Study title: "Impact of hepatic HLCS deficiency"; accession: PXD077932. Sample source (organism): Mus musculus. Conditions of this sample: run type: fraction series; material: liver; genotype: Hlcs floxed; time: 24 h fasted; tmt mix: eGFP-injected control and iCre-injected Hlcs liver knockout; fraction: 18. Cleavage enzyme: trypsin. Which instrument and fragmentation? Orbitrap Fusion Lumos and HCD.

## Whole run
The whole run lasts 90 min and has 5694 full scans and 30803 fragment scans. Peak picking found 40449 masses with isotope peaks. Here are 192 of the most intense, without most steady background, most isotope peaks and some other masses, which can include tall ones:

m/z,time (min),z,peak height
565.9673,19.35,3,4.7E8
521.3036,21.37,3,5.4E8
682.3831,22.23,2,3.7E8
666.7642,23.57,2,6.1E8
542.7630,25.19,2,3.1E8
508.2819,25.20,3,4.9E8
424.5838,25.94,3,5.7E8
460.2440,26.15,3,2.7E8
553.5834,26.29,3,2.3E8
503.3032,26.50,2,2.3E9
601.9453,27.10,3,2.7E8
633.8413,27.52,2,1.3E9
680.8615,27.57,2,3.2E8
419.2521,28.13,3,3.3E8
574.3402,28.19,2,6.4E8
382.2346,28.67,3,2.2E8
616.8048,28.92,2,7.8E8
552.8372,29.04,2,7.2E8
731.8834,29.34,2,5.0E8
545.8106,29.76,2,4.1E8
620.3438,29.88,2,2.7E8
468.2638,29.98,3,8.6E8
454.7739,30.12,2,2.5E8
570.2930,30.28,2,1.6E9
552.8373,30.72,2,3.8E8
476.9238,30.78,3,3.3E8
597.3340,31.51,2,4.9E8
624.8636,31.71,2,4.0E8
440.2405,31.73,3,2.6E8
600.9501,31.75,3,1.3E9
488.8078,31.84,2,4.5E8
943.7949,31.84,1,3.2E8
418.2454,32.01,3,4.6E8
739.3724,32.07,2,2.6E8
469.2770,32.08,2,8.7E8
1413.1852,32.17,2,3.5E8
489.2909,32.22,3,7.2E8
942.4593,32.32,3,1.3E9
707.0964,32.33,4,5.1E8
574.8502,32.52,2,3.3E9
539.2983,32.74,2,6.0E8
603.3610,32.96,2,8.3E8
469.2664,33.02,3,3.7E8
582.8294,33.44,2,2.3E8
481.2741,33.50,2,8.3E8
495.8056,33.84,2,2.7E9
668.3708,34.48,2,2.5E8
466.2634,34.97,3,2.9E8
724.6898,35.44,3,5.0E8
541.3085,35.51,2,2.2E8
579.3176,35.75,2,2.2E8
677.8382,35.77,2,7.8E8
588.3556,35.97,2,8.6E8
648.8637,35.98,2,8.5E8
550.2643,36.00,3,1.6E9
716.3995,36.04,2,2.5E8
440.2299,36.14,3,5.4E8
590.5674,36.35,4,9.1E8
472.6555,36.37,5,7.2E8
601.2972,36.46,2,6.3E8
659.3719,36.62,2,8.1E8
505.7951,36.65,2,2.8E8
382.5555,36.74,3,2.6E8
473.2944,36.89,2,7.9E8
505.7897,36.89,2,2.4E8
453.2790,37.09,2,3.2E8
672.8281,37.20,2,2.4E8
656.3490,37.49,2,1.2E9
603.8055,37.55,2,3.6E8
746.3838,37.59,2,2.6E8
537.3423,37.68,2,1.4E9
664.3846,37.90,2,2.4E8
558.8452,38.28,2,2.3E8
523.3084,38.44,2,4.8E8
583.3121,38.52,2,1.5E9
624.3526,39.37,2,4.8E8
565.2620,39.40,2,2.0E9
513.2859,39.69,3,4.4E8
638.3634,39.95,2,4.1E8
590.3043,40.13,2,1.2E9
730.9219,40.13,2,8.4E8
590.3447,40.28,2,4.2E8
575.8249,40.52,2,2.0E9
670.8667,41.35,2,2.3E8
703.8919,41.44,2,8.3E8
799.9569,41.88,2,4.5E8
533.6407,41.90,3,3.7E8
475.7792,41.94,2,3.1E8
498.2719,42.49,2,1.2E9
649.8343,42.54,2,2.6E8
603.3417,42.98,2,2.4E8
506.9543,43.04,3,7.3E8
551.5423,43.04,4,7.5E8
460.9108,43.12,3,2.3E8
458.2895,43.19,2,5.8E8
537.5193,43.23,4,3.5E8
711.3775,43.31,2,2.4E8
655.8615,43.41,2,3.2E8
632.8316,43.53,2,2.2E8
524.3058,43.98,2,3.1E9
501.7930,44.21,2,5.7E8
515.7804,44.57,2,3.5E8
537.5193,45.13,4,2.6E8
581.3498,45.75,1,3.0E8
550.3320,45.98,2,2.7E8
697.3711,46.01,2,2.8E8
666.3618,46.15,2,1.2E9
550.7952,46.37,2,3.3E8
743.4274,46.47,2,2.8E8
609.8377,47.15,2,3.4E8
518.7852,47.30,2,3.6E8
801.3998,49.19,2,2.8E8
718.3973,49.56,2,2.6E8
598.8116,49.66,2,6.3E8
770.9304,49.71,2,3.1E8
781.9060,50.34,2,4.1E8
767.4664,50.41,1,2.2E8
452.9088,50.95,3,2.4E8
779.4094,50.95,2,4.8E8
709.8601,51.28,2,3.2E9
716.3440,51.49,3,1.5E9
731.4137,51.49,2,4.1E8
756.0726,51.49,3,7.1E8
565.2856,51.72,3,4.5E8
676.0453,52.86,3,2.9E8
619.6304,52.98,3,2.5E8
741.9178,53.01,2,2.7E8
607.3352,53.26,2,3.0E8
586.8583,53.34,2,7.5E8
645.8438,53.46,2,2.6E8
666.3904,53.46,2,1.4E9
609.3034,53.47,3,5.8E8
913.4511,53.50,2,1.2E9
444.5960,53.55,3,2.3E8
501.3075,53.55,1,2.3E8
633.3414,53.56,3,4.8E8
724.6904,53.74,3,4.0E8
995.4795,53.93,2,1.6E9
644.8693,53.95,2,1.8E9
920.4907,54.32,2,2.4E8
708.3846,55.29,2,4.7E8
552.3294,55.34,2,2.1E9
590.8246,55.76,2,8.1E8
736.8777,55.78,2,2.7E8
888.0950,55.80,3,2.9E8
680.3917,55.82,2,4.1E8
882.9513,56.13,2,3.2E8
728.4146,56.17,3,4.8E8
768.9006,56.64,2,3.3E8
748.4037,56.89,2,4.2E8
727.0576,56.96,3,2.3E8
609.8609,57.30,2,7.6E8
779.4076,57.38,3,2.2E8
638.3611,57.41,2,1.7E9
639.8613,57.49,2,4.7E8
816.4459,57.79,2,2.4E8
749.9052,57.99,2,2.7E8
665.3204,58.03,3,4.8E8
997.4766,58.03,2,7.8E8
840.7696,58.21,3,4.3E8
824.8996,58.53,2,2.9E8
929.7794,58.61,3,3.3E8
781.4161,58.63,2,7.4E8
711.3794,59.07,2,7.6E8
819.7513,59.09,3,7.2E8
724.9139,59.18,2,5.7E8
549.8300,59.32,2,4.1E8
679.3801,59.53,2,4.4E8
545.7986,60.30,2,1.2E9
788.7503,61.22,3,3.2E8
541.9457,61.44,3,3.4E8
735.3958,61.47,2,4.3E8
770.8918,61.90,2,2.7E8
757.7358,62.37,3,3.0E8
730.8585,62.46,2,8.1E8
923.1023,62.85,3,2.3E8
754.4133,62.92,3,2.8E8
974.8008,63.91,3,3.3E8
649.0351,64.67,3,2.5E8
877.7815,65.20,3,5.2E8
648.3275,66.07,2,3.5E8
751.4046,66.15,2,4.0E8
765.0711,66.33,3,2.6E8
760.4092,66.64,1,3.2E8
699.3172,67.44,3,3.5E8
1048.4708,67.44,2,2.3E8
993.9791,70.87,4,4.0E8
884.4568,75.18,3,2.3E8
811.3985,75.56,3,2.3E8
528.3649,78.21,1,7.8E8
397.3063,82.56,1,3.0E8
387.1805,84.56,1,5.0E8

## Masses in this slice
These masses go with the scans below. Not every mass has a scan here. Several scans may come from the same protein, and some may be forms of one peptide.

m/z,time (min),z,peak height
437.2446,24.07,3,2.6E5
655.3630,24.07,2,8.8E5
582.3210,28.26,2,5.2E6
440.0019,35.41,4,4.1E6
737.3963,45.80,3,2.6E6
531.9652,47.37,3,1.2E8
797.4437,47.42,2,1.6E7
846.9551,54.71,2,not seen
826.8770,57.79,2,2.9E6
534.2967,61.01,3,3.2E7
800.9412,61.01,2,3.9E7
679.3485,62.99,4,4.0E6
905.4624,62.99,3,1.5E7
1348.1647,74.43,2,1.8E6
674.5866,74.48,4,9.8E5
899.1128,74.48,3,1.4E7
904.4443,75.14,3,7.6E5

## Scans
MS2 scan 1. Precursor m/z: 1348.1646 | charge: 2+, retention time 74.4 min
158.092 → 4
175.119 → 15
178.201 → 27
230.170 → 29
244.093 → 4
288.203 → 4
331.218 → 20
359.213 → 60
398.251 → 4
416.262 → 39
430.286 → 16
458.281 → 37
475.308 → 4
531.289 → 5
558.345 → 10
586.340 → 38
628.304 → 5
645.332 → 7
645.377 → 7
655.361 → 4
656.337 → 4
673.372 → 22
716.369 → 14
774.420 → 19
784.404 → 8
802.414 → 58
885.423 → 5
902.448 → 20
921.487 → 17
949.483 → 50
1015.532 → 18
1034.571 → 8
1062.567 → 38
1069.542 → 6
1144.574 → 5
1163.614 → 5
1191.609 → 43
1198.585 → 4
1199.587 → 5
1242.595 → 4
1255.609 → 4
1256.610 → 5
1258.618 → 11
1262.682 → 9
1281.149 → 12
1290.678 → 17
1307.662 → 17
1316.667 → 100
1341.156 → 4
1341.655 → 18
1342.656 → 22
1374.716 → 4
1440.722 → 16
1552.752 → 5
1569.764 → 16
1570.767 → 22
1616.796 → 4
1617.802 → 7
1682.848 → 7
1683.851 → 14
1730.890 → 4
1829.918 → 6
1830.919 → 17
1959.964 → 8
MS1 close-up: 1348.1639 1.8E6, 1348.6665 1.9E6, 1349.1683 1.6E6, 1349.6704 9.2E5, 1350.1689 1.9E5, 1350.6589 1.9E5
Peptide: [TMT6plex]-EVQSEFIEVM[Oxidation]NEIWANDQIR
Est. probability: 0.99
Alternative assignments: none
Assigned peaks:
175.119 y(1)
288.203 y(2)
416.262 y(3)
531.289 y(4)
645.332 y(5)
716.369 y(6)
902.448 y(7)
1015.532 y(8)
1144.574 y(9)
1258.618 y(10)
359.213 b(1)
458.281 b(2)
586.340 b(3)
673.372 b(4)
802.414 b(5)
949.483 b(6)
1062.567 b(7)
1191.609 b(8)
1290.678 b(9)
158.092 y(1)-NH3
398.251 y(3)-H2O
628.304 y(5)-NH3
885.423 y(7)-NH3
1341.655 y(11)-CH4SO
1440.722 y(12)-CH4SO
1569.764 y(13)-CH4SO
1682.848 y(14)-CH4SO
1829.918 y(15)-CH4SO
655.361 b(4)-H2O
784.404 b(5)-H2O
1616.796 b(12)-CH4SO
331.218 a(1)
430.286 a(2)
558.345 a(3)
645.377 a(4)
774.420 a(5)
921.487 a(6)
1034.571 a(7)
1163.614 a(8)
1262.682 a(9)
244.093 internal NE
230.170 cleaved tag
1342.656 y(11)-CH4SO 13C
1570.767 y(13)-CH4SO 13C
1617.802 b(12)-CH4SO 13C
1683.851 y(14)-CH4SO 13C

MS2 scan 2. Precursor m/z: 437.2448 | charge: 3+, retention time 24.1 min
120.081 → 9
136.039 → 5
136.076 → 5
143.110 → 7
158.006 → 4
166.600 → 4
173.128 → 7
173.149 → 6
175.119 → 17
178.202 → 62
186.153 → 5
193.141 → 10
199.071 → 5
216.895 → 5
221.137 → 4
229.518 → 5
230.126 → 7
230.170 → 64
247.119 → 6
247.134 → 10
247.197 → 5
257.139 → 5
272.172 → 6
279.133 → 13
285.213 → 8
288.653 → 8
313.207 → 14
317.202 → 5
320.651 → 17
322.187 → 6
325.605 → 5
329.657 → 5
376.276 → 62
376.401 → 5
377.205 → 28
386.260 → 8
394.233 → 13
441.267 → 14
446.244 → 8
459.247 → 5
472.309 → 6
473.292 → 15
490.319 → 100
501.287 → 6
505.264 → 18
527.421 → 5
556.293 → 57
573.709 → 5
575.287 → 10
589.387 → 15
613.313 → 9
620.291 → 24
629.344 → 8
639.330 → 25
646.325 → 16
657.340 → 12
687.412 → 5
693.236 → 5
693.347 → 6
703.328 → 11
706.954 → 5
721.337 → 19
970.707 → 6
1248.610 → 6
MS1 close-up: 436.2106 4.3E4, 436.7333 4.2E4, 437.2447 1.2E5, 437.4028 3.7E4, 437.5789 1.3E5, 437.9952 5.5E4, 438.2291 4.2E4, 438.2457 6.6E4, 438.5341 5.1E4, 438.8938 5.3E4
Peptide: [TMT6plex]-M[Oxidation]QDTVNK[TMT6plex]
Est. probability: 0.99
Alternative assignments: none
Assigned peaks:
376.276 y(1)
490.319 y(2)
589.387 y(3)
377.205 b(1)
505.264 b(2)
620.291 b(3)
721.337 b(4)
472.309 y(2)-H2O
473.292 y(2)-NH3
394.233 y(5)-H2O^2
441.267 b(2)-CH4SO
556.293 b(3)-CH4SO
657.340 b(4)-CH4SO
703.328 b(4)-H2O
693.347 a(4)
230.170 cleaved tag

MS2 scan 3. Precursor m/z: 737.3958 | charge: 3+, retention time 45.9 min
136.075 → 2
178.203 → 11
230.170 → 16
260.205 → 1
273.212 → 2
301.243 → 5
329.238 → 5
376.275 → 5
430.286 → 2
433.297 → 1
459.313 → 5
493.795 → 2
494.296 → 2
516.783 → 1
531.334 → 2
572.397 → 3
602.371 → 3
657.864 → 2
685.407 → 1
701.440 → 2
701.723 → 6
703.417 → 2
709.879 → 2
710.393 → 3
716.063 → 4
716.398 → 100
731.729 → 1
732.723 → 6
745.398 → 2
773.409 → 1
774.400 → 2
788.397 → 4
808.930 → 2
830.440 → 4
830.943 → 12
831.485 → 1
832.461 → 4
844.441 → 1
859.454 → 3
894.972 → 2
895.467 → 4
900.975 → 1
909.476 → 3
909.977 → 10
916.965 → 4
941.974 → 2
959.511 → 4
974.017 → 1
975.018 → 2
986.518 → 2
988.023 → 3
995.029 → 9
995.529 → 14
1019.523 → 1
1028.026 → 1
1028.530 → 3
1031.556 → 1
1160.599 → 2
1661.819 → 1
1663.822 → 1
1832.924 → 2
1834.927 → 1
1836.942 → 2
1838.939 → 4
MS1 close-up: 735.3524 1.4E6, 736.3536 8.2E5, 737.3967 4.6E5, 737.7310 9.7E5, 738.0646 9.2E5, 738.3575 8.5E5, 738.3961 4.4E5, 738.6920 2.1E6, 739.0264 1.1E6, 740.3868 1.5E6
Peptide: [TMT6plex]-VTTATEQAEREEIM[Oxidation]K[TMT6plex]
Est. probability: 0.90
Alternative assignments: none
Assigned peaks:
376.275 y(1)
329.238 b(1)
430.286 b(2)
531.334 b(3)
602.371 b(4)
703.417 b(5)
832.461 b(6)
1031.556 b(8)
1160.599 b(9)
844.441 b(13)^2
459.313 y(2)-CH4SO
572.397 y(3)-CH4SO
701.440 y(4)-CH4SO
516.783 y(6)-H2O^2
685.407 b(5)-H2O
301.243 a(1)
716.063 p-CH4SO^3
230.170 cleaved tag

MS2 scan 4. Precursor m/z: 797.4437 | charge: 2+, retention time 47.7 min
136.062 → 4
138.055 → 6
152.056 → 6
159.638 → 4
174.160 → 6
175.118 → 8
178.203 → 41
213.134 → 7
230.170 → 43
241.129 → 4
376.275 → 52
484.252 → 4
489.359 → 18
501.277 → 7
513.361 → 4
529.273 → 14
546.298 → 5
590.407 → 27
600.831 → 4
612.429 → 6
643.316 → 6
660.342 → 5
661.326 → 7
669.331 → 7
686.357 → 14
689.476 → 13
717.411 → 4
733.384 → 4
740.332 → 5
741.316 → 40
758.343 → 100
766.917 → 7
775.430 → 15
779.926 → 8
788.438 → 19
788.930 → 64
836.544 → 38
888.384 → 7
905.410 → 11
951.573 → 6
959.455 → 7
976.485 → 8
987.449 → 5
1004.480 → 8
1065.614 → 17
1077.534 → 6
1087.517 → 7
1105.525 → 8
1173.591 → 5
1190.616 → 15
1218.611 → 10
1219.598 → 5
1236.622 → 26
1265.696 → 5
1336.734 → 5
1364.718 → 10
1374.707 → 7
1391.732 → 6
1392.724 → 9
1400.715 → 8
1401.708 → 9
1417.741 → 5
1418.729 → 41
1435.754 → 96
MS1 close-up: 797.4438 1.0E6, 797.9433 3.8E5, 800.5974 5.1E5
Peptide: RTAAENDFVTLK[TMT6plex]
Est. probability: 0.99
Alternative assignments: none
Assigned peaks:
376.275 y(1)
489.359 y(2)
590.407 y(3)
689.476 y(4)
836.544 y(5)
951.573 y(6)
1065.614 y(7)
1265.696 y(9)
1336.734 y(10)
529.273 b(5)
643.316 b(6)
758.343 b(7)
905.410 b(8)
1004.480 b(9)
1105.525 b(10)
1218.611 b(11)
241.129 b(2)-NH3
740.332 b(7)-H2O
741.316 b(7)-NH3
888.384 b(8)-NH3
987.449 b(9)-NH3
1087.517 b(10)-H2O
501.277 a(5)
976.485 a(9)
1077.534 a(10)
1190.616 a(11)
788.438 p-H2O^2
788.930 p-NH3^2
230.170 cleaved tag

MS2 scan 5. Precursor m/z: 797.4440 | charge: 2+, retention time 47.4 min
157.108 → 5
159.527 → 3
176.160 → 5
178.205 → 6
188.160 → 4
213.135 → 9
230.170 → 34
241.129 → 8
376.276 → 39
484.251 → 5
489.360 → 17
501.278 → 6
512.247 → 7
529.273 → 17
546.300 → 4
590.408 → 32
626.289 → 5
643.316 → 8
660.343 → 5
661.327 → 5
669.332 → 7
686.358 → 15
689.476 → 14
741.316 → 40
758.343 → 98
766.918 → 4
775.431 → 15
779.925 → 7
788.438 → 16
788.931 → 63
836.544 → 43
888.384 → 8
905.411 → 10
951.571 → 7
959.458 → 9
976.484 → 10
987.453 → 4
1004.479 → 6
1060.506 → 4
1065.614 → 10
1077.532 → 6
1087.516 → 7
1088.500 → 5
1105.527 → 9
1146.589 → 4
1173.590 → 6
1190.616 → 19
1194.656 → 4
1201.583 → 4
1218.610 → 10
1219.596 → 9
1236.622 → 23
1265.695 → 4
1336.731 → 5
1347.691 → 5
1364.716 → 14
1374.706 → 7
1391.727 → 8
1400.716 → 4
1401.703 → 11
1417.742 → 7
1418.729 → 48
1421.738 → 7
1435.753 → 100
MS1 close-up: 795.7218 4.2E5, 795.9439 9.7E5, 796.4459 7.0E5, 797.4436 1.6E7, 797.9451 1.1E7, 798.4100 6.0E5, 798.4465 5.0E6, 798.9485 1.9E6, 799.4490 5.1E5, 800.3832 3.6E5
Same precursor as scan 4 and at about the same time. Recurring here: scan 4's y(2), y(3), y(4), y(5), y(6), y(7), y(9) and y(10).
Peptide: RTAAENDFVTLK[TMT6plex]
Est. probability: 0.99
Alternative assignments: none
Assigned peaks:
376.276 y(1)
489.360 y(2)
590.408 y(3)
689.476 y(4)
836.544 y(5)
951.571 y(6)
1065.614 y(7)
1194.656 y(8)
1265.695 y(9)
1336.731 y(10)
529.273 b(5)
643.316 b(6)
758.343 b(7)
905.411 b(8)
1004.479 b(9)
1105.527 b(10)
1218.610 b(11)
241.129 b(2)-NH3
512.247 b(5)-NH3
626.289 b(6)-NH3
741.316 b(7)-NH3
888.384 b(8)-NH3
987.453 b(9)-NH3
1087.516 b(10)-H2O
1088.500 b(10)-NH3
1201.583 b(11)-NH3
501.278 a(5)
976.484 a(9)
1077.532 a(10)
1190.616 a(11)
788.438 p-H2O^2
788.931 p-NH3^2
230.170 cleaved tag

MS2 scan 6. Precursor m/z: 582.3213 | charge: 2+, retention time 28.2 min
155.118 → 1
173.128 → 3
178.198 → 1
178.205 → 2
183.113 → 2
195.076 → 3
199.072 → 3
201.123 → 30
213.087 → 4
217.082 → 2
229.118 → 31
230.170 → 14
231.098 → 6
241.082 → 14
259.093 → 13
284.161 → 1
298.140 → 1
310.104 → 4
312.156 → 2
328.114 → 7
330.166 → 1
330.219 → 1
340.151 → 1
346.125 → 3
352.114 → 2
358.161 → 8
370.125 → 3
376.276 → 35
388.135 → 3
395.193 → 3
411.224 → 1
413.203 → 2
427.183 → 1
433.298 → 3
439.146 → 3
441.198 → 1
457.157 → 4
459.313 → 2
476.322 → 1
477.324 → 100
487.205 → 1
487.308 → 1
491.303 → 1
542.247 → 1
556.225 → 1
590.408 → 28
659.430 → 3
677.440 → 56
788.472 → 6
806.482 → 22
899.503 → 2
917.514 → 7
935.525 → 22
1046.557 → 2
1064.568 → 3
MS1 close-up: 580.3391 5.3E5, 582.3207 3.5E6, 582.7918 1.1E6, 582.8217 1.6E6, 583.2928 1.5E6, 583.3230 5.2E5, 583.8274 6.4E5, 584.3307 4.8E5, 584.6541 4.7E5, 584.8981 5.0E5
Peptide: VEEESITK[TMT6plex]
Est. probability: 0.99
Alternative assignments: none
Assigned peaks:
376.276 y(1)
477.324 y(2)
590.408 y(3)
677.440 y(4)
806.482 y(5)
935.525 y(6)
1064.568 y(7)
229.118 b(2)
358.161 b(3)
487.205 b(4)
459.313 y(2)-H2O
659.430 y(4)-H2O
330.219 y(4)-H2O^2
788.472 y(5)-H2O
917.514 y(6)-H2O
1046.557 y(7)-H2O
340.151 b(3)-H2O
556.225 b(5)-H2O
201.123 a(2)
330.166 a(3)
199.072 internal ES-H2O
217.082 internal ES
231.098 internal EE-CO
241.082 internal EE-H2O
259.093 internal EE
328.114 internal EES-H2O
346.125 internal EES
370.125 internal EEE-H2O
388.135 internal EEE
230.170 cleaved tag

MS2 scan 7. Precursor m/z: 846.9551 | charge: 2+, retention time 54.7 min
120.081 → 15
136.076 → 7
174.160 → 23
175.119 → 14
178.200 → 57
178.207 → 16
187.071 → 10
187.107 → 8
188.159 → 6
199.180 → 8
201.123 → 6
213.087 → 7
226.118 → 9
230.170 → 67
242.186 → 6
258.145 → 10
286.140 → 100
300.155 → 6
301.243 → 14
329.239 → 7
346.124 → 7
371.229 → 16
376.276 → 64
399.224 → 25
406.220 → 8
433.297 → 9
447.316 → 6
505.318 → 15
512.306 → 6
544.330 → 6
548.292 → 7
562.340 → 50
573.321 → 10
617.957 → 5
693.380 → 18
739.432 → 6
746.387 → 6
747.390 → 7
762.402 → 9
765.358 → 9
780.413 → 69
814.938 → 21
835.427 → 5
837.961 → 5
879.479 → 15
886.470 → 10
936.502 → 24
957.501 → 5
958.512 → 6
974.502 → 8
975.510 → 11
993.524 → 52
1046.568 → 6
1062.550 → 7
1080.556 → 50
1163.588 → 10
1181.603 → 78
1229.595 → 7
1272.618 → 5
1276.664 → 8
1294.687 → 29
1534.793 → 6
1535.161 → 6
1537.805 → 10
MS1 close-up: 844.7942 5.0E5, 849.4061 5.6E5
Peptide: ADVIITSGGVSMGEK[TMT6plex]
Est. probability: 0.99
Alternative assignments: none
Assigned peaks:
376.276 y(1)
505.318 y(2)
562.340 y(3)
693.380 y(4)
780.413 y(5)
879.479 y(6)
936.502 y(7)
993.524 y(8)
1080.556 y(9)
1181.603 y(10)
1294.687 y(11)
187.071 b(2)
286.140 b(3)
399.224 b(4)
512.306 b(5)
544.330 y(3)-H2O
762.402 y(5)-H2O
975.510 y(8)-H2O
1062.550 y(9)-H2O
1163.588 y(10)-H2O
258.145 a(3)
371.229 a(4)
187.107 internal VS
230.170 cleaved tag

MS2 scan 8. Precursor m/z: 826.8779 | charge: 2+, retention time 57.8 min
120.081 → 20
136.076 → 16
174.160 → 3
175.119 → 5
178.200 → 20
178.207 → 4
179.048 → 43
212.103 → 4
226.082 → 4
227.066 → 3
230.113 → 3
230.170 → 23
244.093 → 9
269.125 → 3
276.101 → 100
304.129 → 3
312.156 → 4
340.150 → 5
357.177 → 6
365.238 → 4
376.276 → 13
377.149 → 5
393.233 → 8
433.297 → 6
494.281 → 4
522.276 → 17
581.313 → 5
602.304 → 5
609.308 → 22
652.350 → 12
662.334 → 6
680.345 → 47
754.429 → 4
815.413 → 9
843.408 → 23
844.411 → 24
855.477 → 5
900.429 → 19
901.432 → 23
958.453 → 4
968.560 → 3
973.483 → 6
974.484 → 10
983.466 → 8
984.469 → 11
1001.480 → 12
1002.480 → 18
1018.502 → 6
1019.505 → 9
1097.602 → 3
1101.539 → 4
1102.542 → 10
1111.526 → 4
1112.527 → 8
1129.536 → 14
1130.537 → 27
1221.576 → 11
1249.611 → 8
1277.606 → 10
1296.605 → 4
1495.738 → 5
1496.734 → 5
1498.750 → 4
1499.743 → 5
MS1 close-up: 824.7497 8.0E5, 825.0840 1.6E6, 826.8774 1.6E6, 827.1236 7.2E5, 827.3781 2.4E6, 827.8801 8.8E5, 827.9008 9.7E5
Peptide: [TMT6plex]-YESAYGTQFTPC[Carbamidomethyl]
Est. probability: 0.99
Alternative assignments: none
Assigned peaks:
179.048 y(1)
276.101 y(2)
377.149 y(3)
393.233 b(1)
522.276 b(2)
609.308 b(3)
680.345 b(4)
843.408 b(5)
900.429 b(6)
1001.480 b(7)
1129.536 b(8)
662.334 b(4)-H2O
983.466 b(7)-H2O
1111.526 b(8)-H2O
365.238 a(1)
494.281 a(2)
581.313 a(3)
652.350 a(4)
815.413 a(5)
973.483 a(7)
1101.539 a(8)
212.103 internal TQ-H2O
230.113 internal TQ
120.081 immonium F
136.076 immonium Y
230.170 cleaved tag
844.411 b(5) 13C

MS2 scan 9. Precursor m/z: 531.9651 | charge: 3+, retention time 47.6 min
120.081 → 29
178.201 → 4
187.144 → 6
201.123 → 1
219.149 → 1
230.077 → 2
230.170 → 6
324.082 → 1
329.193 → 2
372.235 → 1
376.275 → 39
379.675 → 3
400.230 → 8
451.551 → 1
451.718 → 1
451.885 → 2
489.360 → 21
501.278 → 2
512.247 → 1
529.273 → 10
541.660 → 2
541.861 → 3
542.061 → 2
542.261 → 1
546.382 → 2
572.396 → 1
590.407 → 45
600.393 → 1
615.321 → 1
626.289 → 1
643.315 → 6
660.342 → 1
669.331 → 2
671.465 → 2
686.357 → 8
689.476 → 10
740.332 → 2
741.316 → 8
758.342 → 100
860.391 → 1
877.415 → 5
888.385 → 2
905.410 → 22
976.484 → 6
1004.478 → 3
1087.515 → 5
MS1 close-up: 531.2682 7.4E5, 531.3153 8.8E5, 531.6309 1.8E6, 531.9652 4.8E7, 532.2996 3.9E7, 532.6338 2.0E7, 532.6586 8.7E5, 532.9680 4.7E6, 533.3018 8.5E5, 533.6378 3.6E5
Same neutral mass as scan 5, at another charge and at about the same time. Recurring here: that scan's b(6), b(7), b(8), b(9), y(1), y(2), y(3) and y(4).
Peptide: RTAAENDFVTLK[TMT6plex]
Est. probability: 0.99
Alternative assignments: none
Assigned peaks:
376.275 y(1)
489.360 y(2)
590.407 y(3)
689.476 y(4)
329.193 b(3)
400.230 b(4)
529.273 b(5)
643.315 b(6)
758.342 b(7)
379.675 b(7)^2
905.410 b(8)
1004.478 b(9)
572.396 y(3)-H2O
671.465 y(4)-H2O
512.247 b(5)-NH3
626.289 b(6)-NH3
740.332 b(7)-H2O
741.316 b(7)-NH3
888.385 b(8)-NH3
1087.515 b(10)-H2O
372.235 a(4)
501.278 a(5)
615.321 a(6)
877.415 a(8)
976.484 a(9)
201.123 internal VT
230.077 internal ND
120.081 immonium F
230.170 cleaved tag

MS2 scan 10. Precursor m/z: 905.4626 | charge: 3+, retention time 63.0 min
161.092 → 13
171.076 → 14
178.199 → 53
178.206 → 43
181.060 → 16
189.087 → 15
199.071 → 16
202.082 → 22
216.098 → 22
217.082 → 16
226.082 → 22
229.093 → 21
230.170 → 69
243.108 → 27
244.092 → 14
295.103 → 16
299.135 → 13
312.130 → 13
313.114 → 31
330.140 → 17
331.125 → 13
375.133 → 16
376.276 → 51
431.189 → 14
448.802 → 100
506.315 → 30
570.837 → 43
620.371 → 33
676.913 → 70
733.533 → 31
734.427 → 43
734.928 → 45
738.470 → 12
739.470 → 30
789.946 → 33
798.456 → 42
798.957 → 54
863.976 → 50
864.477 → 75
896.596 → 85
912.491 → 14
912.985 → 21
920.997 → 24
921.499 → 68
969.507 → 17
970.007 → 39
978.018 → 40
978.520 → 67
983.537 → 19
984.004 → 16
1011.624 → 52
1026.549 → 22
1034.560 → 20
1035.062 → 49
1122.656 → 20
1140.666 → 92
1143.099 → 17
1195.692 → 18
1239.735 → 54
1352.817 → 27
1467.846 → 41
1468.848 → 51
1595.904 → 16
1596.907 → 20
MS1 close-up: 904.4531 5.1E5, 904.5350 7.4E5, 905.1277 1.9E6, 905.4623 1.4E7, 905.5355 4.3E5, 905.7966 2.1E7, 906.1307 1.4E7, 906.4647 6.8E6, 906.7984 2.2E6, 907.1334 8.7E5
Peptide: TSQNSELNNMQDLVEDYK[TMT6plex]K[TMT6plex]
Est. probability: 0.99
Alternative assignments: none
Assigned peaks:
376.276 y(1)
733.533 y(2)
896.596 y(3)
448.802 y(3)^2
1011.624 y(4)
506.315 y(4)^2
1140.666 y(5)
570.837 y(5)^2
1239.735 y(6)
620.371 y(6)^2
1352.817 y(7)
676.913 y(7)^2
1467.846 y(8)
734.427 y(8)^2
1595.904 y(9)
798.456 y(9)^2
863.976 y(10)^2
920.997 y(11)^2
978.018 y(12)^2
1034.560 y(13)^2
189.087 b(2)
431.189 b(4)
1122.656 y(5)-H2O
789.946 y(9)-NH3^2
912.491 y(11)-NH3^2
969.507 y(12)-NH3^2
171.076 b(2)-H2O
299.135 b(3)-H2O
161.092 a(2)
199.071 internal SE-H2O
202.082 internal NS
216.098 internal SQ
217.082 internal SE
229.093 internal NN
243.108 internal QN
244.092 internal QD
312.130 internal SQN-H2O
313.114 internal NSE-H2O
330.140 internal SQN
331.125 internal NSE
375.133 internal MQD
230.170 cleaved tag
734.928 y(8)^2 13C
798.957 y(9)^2 13C
864.477 y(10)^2 13C
912.985 y(11)-NH3^2 13C
978.520 y(12)^2 13C
1468.848 y(8) 13C
1596.907 y(9) 13C

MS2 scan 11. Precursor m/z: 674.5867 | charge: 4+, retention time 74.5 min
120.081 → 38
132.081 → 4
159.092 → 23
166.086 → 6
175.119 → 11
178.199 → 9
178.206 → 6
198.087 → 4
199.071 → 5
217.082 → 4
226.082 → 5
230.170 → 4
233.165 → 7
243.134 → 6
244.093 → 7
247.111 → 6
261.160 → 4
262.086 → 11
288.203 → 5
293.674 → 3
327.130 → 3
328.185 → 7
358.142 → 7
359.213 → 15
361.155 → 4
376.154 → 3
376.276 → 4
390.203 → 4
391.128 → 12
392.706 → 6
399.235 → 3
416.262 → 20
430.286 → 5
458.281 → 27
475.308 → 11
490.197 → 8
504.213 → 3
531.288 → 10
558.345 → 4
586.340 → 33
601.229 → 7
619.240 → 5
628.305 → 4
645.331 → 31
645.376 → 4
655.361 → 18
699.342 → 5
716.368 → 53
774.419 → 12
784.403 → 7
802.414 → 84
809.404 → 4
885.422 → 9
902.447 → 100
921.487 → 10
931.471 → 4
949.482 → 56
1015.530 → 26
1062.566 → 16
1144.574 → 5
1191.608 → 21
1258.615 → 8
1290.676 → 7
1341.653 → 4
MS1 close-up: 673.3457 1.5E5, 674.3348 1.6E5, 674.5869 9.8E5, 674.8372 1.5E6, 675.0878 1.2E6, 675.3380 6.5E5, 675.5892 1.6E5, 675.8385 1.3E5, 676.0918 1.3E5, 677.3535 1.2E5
Same neutral mass as scan 1, at another charge and at about the same time. The peaks in common include that scan's y(3), y(4), y(5), y(6), y(7), y(8), y(9) and y(10).
Peptide: [TMT6plex]-EVQSEFIEVM[Oxidation]NEIWANDQIR
Est. probability: 0.99
Alternative assignments: none
Assigned peaks:
175.119 y(1)
288.203 y(2)
416.262 y(3)
531.288 y(4)
645.331 y(5)
716.368 y(6)
902.447 y(7)
1015.530 y(8)
1144.574 y(9)
1258.615 y(10)
359.213 b(1)
458.281 b(2)
586.340 b(3)
802.414 b(5)
949.482 b(6)
1062.566 b(7)
1191.608 b(8)
1290.676 b(9)
399.235 y(3)-NH3
628.305 y(5)-NH3
699.342 y(6)-NH3
885.422 y(7)-NH3
1341.653 y(11)-CH4SO
655.361 b(4)-H2O
784.403 b(5)-H2O
931.471 b(6)-H2O
430.286 a(2)
558.345 a(3)
774.419 a(5)
921.487 a(6)
199.071 internal SE-H2O
217.082 internal SE
226.082 internal NE-H2O
233.165 internal FI-CO
243.134 internal IE
244.093 internal NE
247.111 internal VM[Oxidation]
261.160 internal FI
262.086 internal M[Oxidation]N
358.142 internal EVM[Oxidation]-H2O
361.155 internal VM[Oxidation]N
376.154 internal EVM[Oxidation]
390.203 internal EFI
391.128 internal M[Oxidation]NE
490.197 internal EVM[Oxidation]N
504.213 internal M[Oxidation]NEI
120.081 immonium F
159.092 immonium W
230.170 cleaved tag

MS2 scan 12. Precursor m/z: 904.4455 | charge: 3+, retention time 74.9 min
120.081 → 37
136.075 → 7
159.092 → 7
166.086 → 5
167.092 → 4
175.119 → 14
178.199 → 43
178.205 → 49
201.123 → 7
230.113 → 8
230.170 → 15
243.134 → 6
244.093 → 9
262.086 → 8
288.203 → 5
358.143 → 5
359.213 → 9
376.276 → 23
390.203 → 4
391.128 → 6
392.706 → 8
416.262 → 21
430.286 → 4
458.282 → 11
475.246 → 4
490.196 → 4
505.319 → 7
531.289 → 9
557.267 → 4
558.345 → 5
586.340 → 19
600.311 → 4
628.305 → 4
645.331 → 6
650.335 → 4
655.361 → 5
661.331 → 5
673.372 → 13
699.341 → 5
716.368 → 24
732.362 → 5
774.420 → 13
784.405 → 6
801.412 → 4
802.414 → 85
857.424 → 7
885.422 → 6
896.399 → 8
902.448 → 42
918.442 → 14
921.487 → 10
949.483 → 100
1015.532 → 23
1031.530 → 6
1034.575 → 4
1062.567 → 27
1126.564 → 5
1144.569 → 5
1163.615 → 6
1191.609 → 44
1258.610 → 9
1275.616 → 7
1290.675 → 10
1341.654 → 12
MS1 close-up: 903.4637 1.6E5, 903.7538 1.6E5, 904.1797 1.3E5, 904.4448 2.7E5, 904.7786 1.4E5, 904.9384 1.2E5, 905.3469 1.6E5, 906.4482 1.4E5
Peptide: unknown

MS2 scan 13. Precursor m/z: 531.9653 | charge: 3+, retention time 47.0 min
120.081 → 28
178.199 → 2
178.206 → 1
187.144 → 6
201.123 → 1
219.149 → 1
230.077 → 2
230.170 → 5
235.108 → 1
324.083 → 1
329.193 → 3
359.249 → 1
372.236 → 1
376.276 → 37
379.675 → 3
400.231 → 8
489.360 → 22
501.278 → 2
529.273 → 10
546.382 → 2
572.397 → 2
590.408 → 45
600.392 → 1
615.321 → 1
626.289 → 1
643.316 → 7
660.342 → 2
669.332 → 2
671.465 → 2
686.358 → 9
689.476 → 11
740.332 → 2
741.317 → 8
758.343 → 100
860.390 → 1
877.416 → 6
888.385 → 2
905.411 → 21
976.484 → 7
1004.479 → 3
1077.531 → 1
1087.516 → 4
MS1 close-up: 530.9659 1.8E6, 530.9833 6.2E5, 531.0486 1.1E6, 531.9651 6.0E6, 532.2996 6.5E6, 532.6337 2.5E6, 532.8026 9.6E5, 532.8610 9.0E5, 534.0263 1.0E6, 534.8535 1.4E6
Same precursor as scan 9. The peaks in common include that scan's b(7), b(7)^2, b(8), b(9), y(1), y(2), y(3) and y(4).
Peptide: RTAAENDFVTLK[TMT6plex]
Est. probability: 0.99
Alternative assignments: none
Assigned peaks:
376.276 y(1)
489.360 y(2)
590.408 y(3)
689.476 y(4)
329.193 b(3)
400.231 b(4)
529.273 b(5)
643.316 b(6)
758.343 b(7)
379.675 b(7)^2
905.411 b(8)
1004.479 b(9)
359.249 y(1)-NH3
572.397 y(3)-H2O
671.465 y(4)-H2O
626.289 b(6)-NH3
740.332 b(7)-H2O
741.317 b(7)-NH3
888.385 b(8)-NH3
1087.516 b(10)-H2O
372.236 a(4)
501.278 a(5)
615.321 a(6)
877.416 a(8)
976.484 a(9)
201.123 internal VT
230.077 internal ND
120.081 immonium F
230.170 cleaved tag

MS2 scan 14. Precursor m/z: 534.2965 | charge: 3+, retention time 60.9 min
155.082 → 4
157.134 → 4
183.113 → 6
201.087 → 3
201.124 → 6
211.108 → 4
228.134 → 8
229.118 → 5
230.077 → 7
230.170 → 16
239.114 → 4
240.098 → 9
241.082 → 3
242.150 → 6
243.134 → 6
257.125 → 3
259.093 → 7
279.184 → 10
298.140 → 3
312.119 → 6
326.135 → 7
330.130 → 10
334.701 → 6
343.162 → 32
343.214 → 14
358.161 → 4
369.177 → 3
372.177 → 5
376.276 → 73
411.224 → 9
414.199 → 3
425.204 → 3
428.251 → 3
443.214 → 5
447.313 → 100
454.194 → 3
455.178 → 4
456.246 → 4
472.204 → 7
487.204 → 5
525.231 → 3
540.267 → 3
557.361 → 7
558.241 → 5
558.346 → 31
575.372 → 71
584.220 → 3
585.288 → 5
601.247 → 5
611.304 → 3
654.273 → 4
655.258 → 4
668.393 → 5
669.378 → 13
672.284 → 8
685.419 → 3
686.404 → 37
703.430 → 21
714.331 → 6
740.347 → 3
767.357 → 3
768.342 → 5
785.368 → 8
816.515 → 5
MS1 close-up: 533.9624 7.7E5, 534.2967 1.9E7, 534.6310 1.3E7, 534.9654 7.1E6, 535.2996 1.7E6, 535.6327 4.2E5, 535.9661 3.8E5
Peptide: LNDLEEALQQAK[TMT6plex]
Est. probability: 0.99
Alternative assignments: none
Assigned peaks:
376.276 y(1)
447.313 y(2)
575.372 y(3)
703.430 y(4)
816.515 y(5)
228.134 b(2)
343.162 b(3)
456.246 b(4)
585.288 b(5)
714.331 b(6)
785.368 b(7)
557.361 y(3)-H2O
558.346 y(3)-NH3
685.419 y(4)-H2O
686.404 y(4)-NH3
211.108 b(2)-NH3
326.135 b(3)-NH3
767.357 b(7)-H2O
768.342 b(7)-NH3
428.251 a(4)
201.087 internal EA
201.124 internal DL-CO
229.118 internal DL
230.077 internal ND
241.082 internal EE-H2O
242.150 internal LQ
243.134 internal LE
257.125 internal QQ
259.093 internal EE
312.119 internal EEA-H2O
330.130 internal EEA
358.161 internal DLE
372.177 internal LEE
443.214 internal LEEA
472.204 internal NDLE
487.204 internal DLEE
230.170 cleaved tag

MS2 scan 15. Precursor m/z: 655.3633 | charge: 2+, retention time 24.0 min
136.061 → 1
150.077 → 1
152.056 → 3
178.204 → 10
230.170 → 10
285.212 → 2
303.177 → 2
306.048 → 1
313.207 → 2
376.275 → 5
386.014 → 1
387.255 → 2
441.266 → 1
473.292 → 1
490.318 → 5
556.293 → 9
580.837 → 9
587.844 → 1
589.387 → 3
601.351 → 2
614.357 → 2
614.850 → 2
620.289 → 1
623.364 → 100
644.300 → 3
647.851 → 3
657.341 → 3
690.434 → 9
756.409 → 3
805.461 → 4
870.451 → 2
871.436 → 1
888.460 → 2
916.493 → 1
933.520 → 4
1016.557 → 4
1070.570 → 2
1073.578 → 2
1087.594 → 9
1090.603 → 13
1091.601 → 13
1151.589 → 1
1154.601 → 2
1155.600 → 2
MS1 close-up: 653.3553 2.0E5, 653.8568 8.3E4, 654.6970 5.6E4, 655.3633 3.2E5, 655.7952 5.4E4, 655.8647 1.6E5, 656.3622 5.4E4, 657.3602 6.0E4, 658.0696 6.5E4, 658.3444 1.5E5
The same neutral mass as scan 2, at another charge and at about the same time. The peaks in common include scan 2's b(3), y(1), y(2) and y(3).
Peptide: [TMT6plex]-M[Oxidation]QDTVNK[TMT6plex]
Est. probability: 0.90
Alternative assignments: none
Assigned peaks:
376.275 y(1)
490.318 y(2)
589.387 y(3)
690.434 y(4)
805.461 y(5)
933.520 y(6)
620.289 b(3)
473.292 y(2)-NH3
916.493 y(6)-NH3
441.266 b(2)-CH4SO
556.293 b(3)-CH4SO
657.341 b(4)-CH4SO
756.409 b(5)-CH4SO
870.451 b(6)-CH4SO
623.364 p-CH4SO^2
230.170 cleaved tag

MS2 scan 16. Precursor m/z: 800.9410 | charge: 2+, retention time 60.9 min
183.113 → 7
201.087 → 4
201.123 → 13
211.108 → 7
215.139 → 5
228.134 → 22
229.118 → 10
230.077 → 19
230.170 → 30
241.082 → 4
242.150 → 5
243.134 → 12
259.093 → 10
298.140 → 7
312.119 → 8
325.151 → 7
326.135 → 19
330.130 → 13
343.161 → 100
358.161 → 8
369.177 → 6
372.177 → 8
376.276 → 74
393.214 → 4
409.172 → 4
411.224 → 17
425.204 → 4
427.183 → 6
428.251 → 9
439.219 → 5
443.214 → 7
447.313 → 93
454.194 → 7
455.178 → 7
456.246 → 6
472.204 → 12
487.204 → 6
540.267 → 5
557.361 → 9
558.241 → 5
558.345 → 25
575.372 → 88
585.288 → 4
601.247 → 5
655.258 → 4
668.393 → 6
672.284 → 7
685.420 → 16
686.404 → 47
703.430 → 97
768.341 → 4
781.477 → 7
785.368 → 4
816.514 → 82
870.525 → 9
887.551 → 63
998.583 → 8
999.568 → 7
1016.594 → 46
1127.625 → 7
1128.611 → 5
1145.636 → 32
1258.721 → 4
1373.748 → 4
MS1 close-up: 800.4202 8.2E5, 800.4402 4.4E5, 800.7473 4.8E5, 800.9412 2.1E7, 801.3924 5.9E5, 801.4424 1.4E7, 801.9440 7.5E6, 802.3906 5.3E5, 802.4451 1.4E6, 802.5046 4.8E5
The same neutral mass as scan 14, in a different charge state and at about the same time. The peaks in common include that scan's b(4), b(5), b(7), y(1), y(2), y(3), y(4) and y(5).
Peptide: LNDLEEALQQAK[TMT6plex]
Est. probability: 0.99
Alternative assignments: none
Assigned peaks:
376.276 y(1)
447.313 y(2)
575.372 y(3)
703.430 y(4)
816.514 y(5)
887.551 y(6)
1016.594 y(7)
1145.636 y(8)
1258.721 y(9)
1373.748 y(10)
228.134 b(2)
343.161 b(3)
456.246 b(4)
585.288 b(5)
785.368 b(7)
557.361 y(3)-H2O
558.345 y(3)-NH3
685.420 y(4)-H2O
686.404 y(4)-NH3
870.525 y(6)-NH3
998.583 y(7)-H2O
999.568 y(7)-NH3
1127.625 y(8)-H2O
1128.611 y(8)-NH3
211.108 b(2)-NH3
325.151 b(3)-H2O
326.135 b(3)-NH3
439.219 b(4)-NH3
768.341 b(7)-NH3
428.251 a(4)
201.087 internal EA
201.123 internal DL-CO
215.139 internal LE-CO
229.118 internal DL
230.077 internal ND
241.082 internal EE-H2O
242.150 internal LQ
243.134 internal LE
259.093 internal EE
312.119 internal EEA-H2O
330.130 internal EEA
358.161 internal DLE
372.177 internal LEE
443.214 internal LEEA
472.204 internal NDLE
487.204 internal DLEE
230.170 cleaved tag

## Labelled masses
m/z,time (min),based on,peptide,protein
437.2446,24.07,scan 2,[TMT6plex]-M[Oxidation]QDTVNK[TMT6plex],Clip1
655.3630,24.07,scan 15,[TMT6plex]-M[Oxidation]QDTVNK[TMT6plex],Clip1
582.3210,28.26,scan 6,VEEESITK[TMT6plex],Clip1 (or a close relative)
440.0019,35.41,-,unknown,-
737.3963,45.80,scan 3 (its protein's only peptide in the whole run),[TMT6plex]-VTTATEQAEREEIM[Oxidation]K[TMT6plex],Numb (rests on one peptide)
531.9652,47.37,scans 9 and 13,RTAAENDFVTLK[TMT6plex],"KRT2 of Homo sapiens (or a close relative), a contaminant"
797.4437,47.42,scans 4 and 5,RTAAENDFVTLK[TMT6plex],"KRT2 of Homo sapiens (or a close relative), a contaminant"
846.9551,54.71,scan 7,ADVIITSGGVSMGEK[TMT6plex],Gphn
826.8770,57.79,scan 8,[TMT6plex]-YESAYGTQFTPC[Carbamidomethyl],Hadha
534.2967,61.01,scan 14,LNDLEEALQQAK[TMT6plex],"KRT2 of Homo sapiens (or a close relative), a contaminant"
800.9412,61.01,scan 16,LNDLEEALQQAK[TMT6plex],"KRT2 of Homo sapiens (or a close relative), a contaminant"
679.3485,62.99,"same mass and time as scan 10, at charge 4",TSQNSELNNMQDLVEDYK[TMT6plex]K[TMT6plex],"KRT2 of Homo sapiens (or a close relative), a contaminant"
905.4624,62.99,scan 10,TSQNSELNNMQDLVEDYK[TMT6plex]K[TMT6plex],"KRT2 of Homo sapiens (or a close relative), a contaminant"
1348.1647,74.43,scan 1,[TMT6plex]-EVQSEFIEVM[Oxidation]NEIWANDQIR,Hadha
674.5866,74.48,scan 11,[TMT6plex]-EVQSEFIEVM[Oxidation]NEIWANDQIR,Hadha
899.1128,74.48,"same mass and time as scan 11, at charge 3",[TMT6plex]-EVQSEFIEVM[Oxidation]NEIWANDQIR,Hadha
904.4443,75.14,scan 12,unknown,-

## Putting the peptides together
- Scans 1, 8 and 11: 2 peptides of Trifunctional enzyme subunit alpha, mitochondrial (Hadha, Q8BMS1). These scans cover residues 67-86 and 736-747 of its 763 residues.
- Scans 2, 6 and 15: 2 peptides of CAP-Gly domain-containing linker protein 1 (Clip1, Q922J3). These scans cover residues 444-451 and 827-833 of its 1391 residues. 1 of the peptides could also come from a close relative.
- Scans 4, 5, 9, 10, 13, 14 and 16: 3 peptides of Keratin, type II cytoskeletal 2 epidermal (KRT2, P35908, Homo sapiens), a common contaminant. These scans cover residues 248-266, 275-286 and 442-453 of its 639 residues.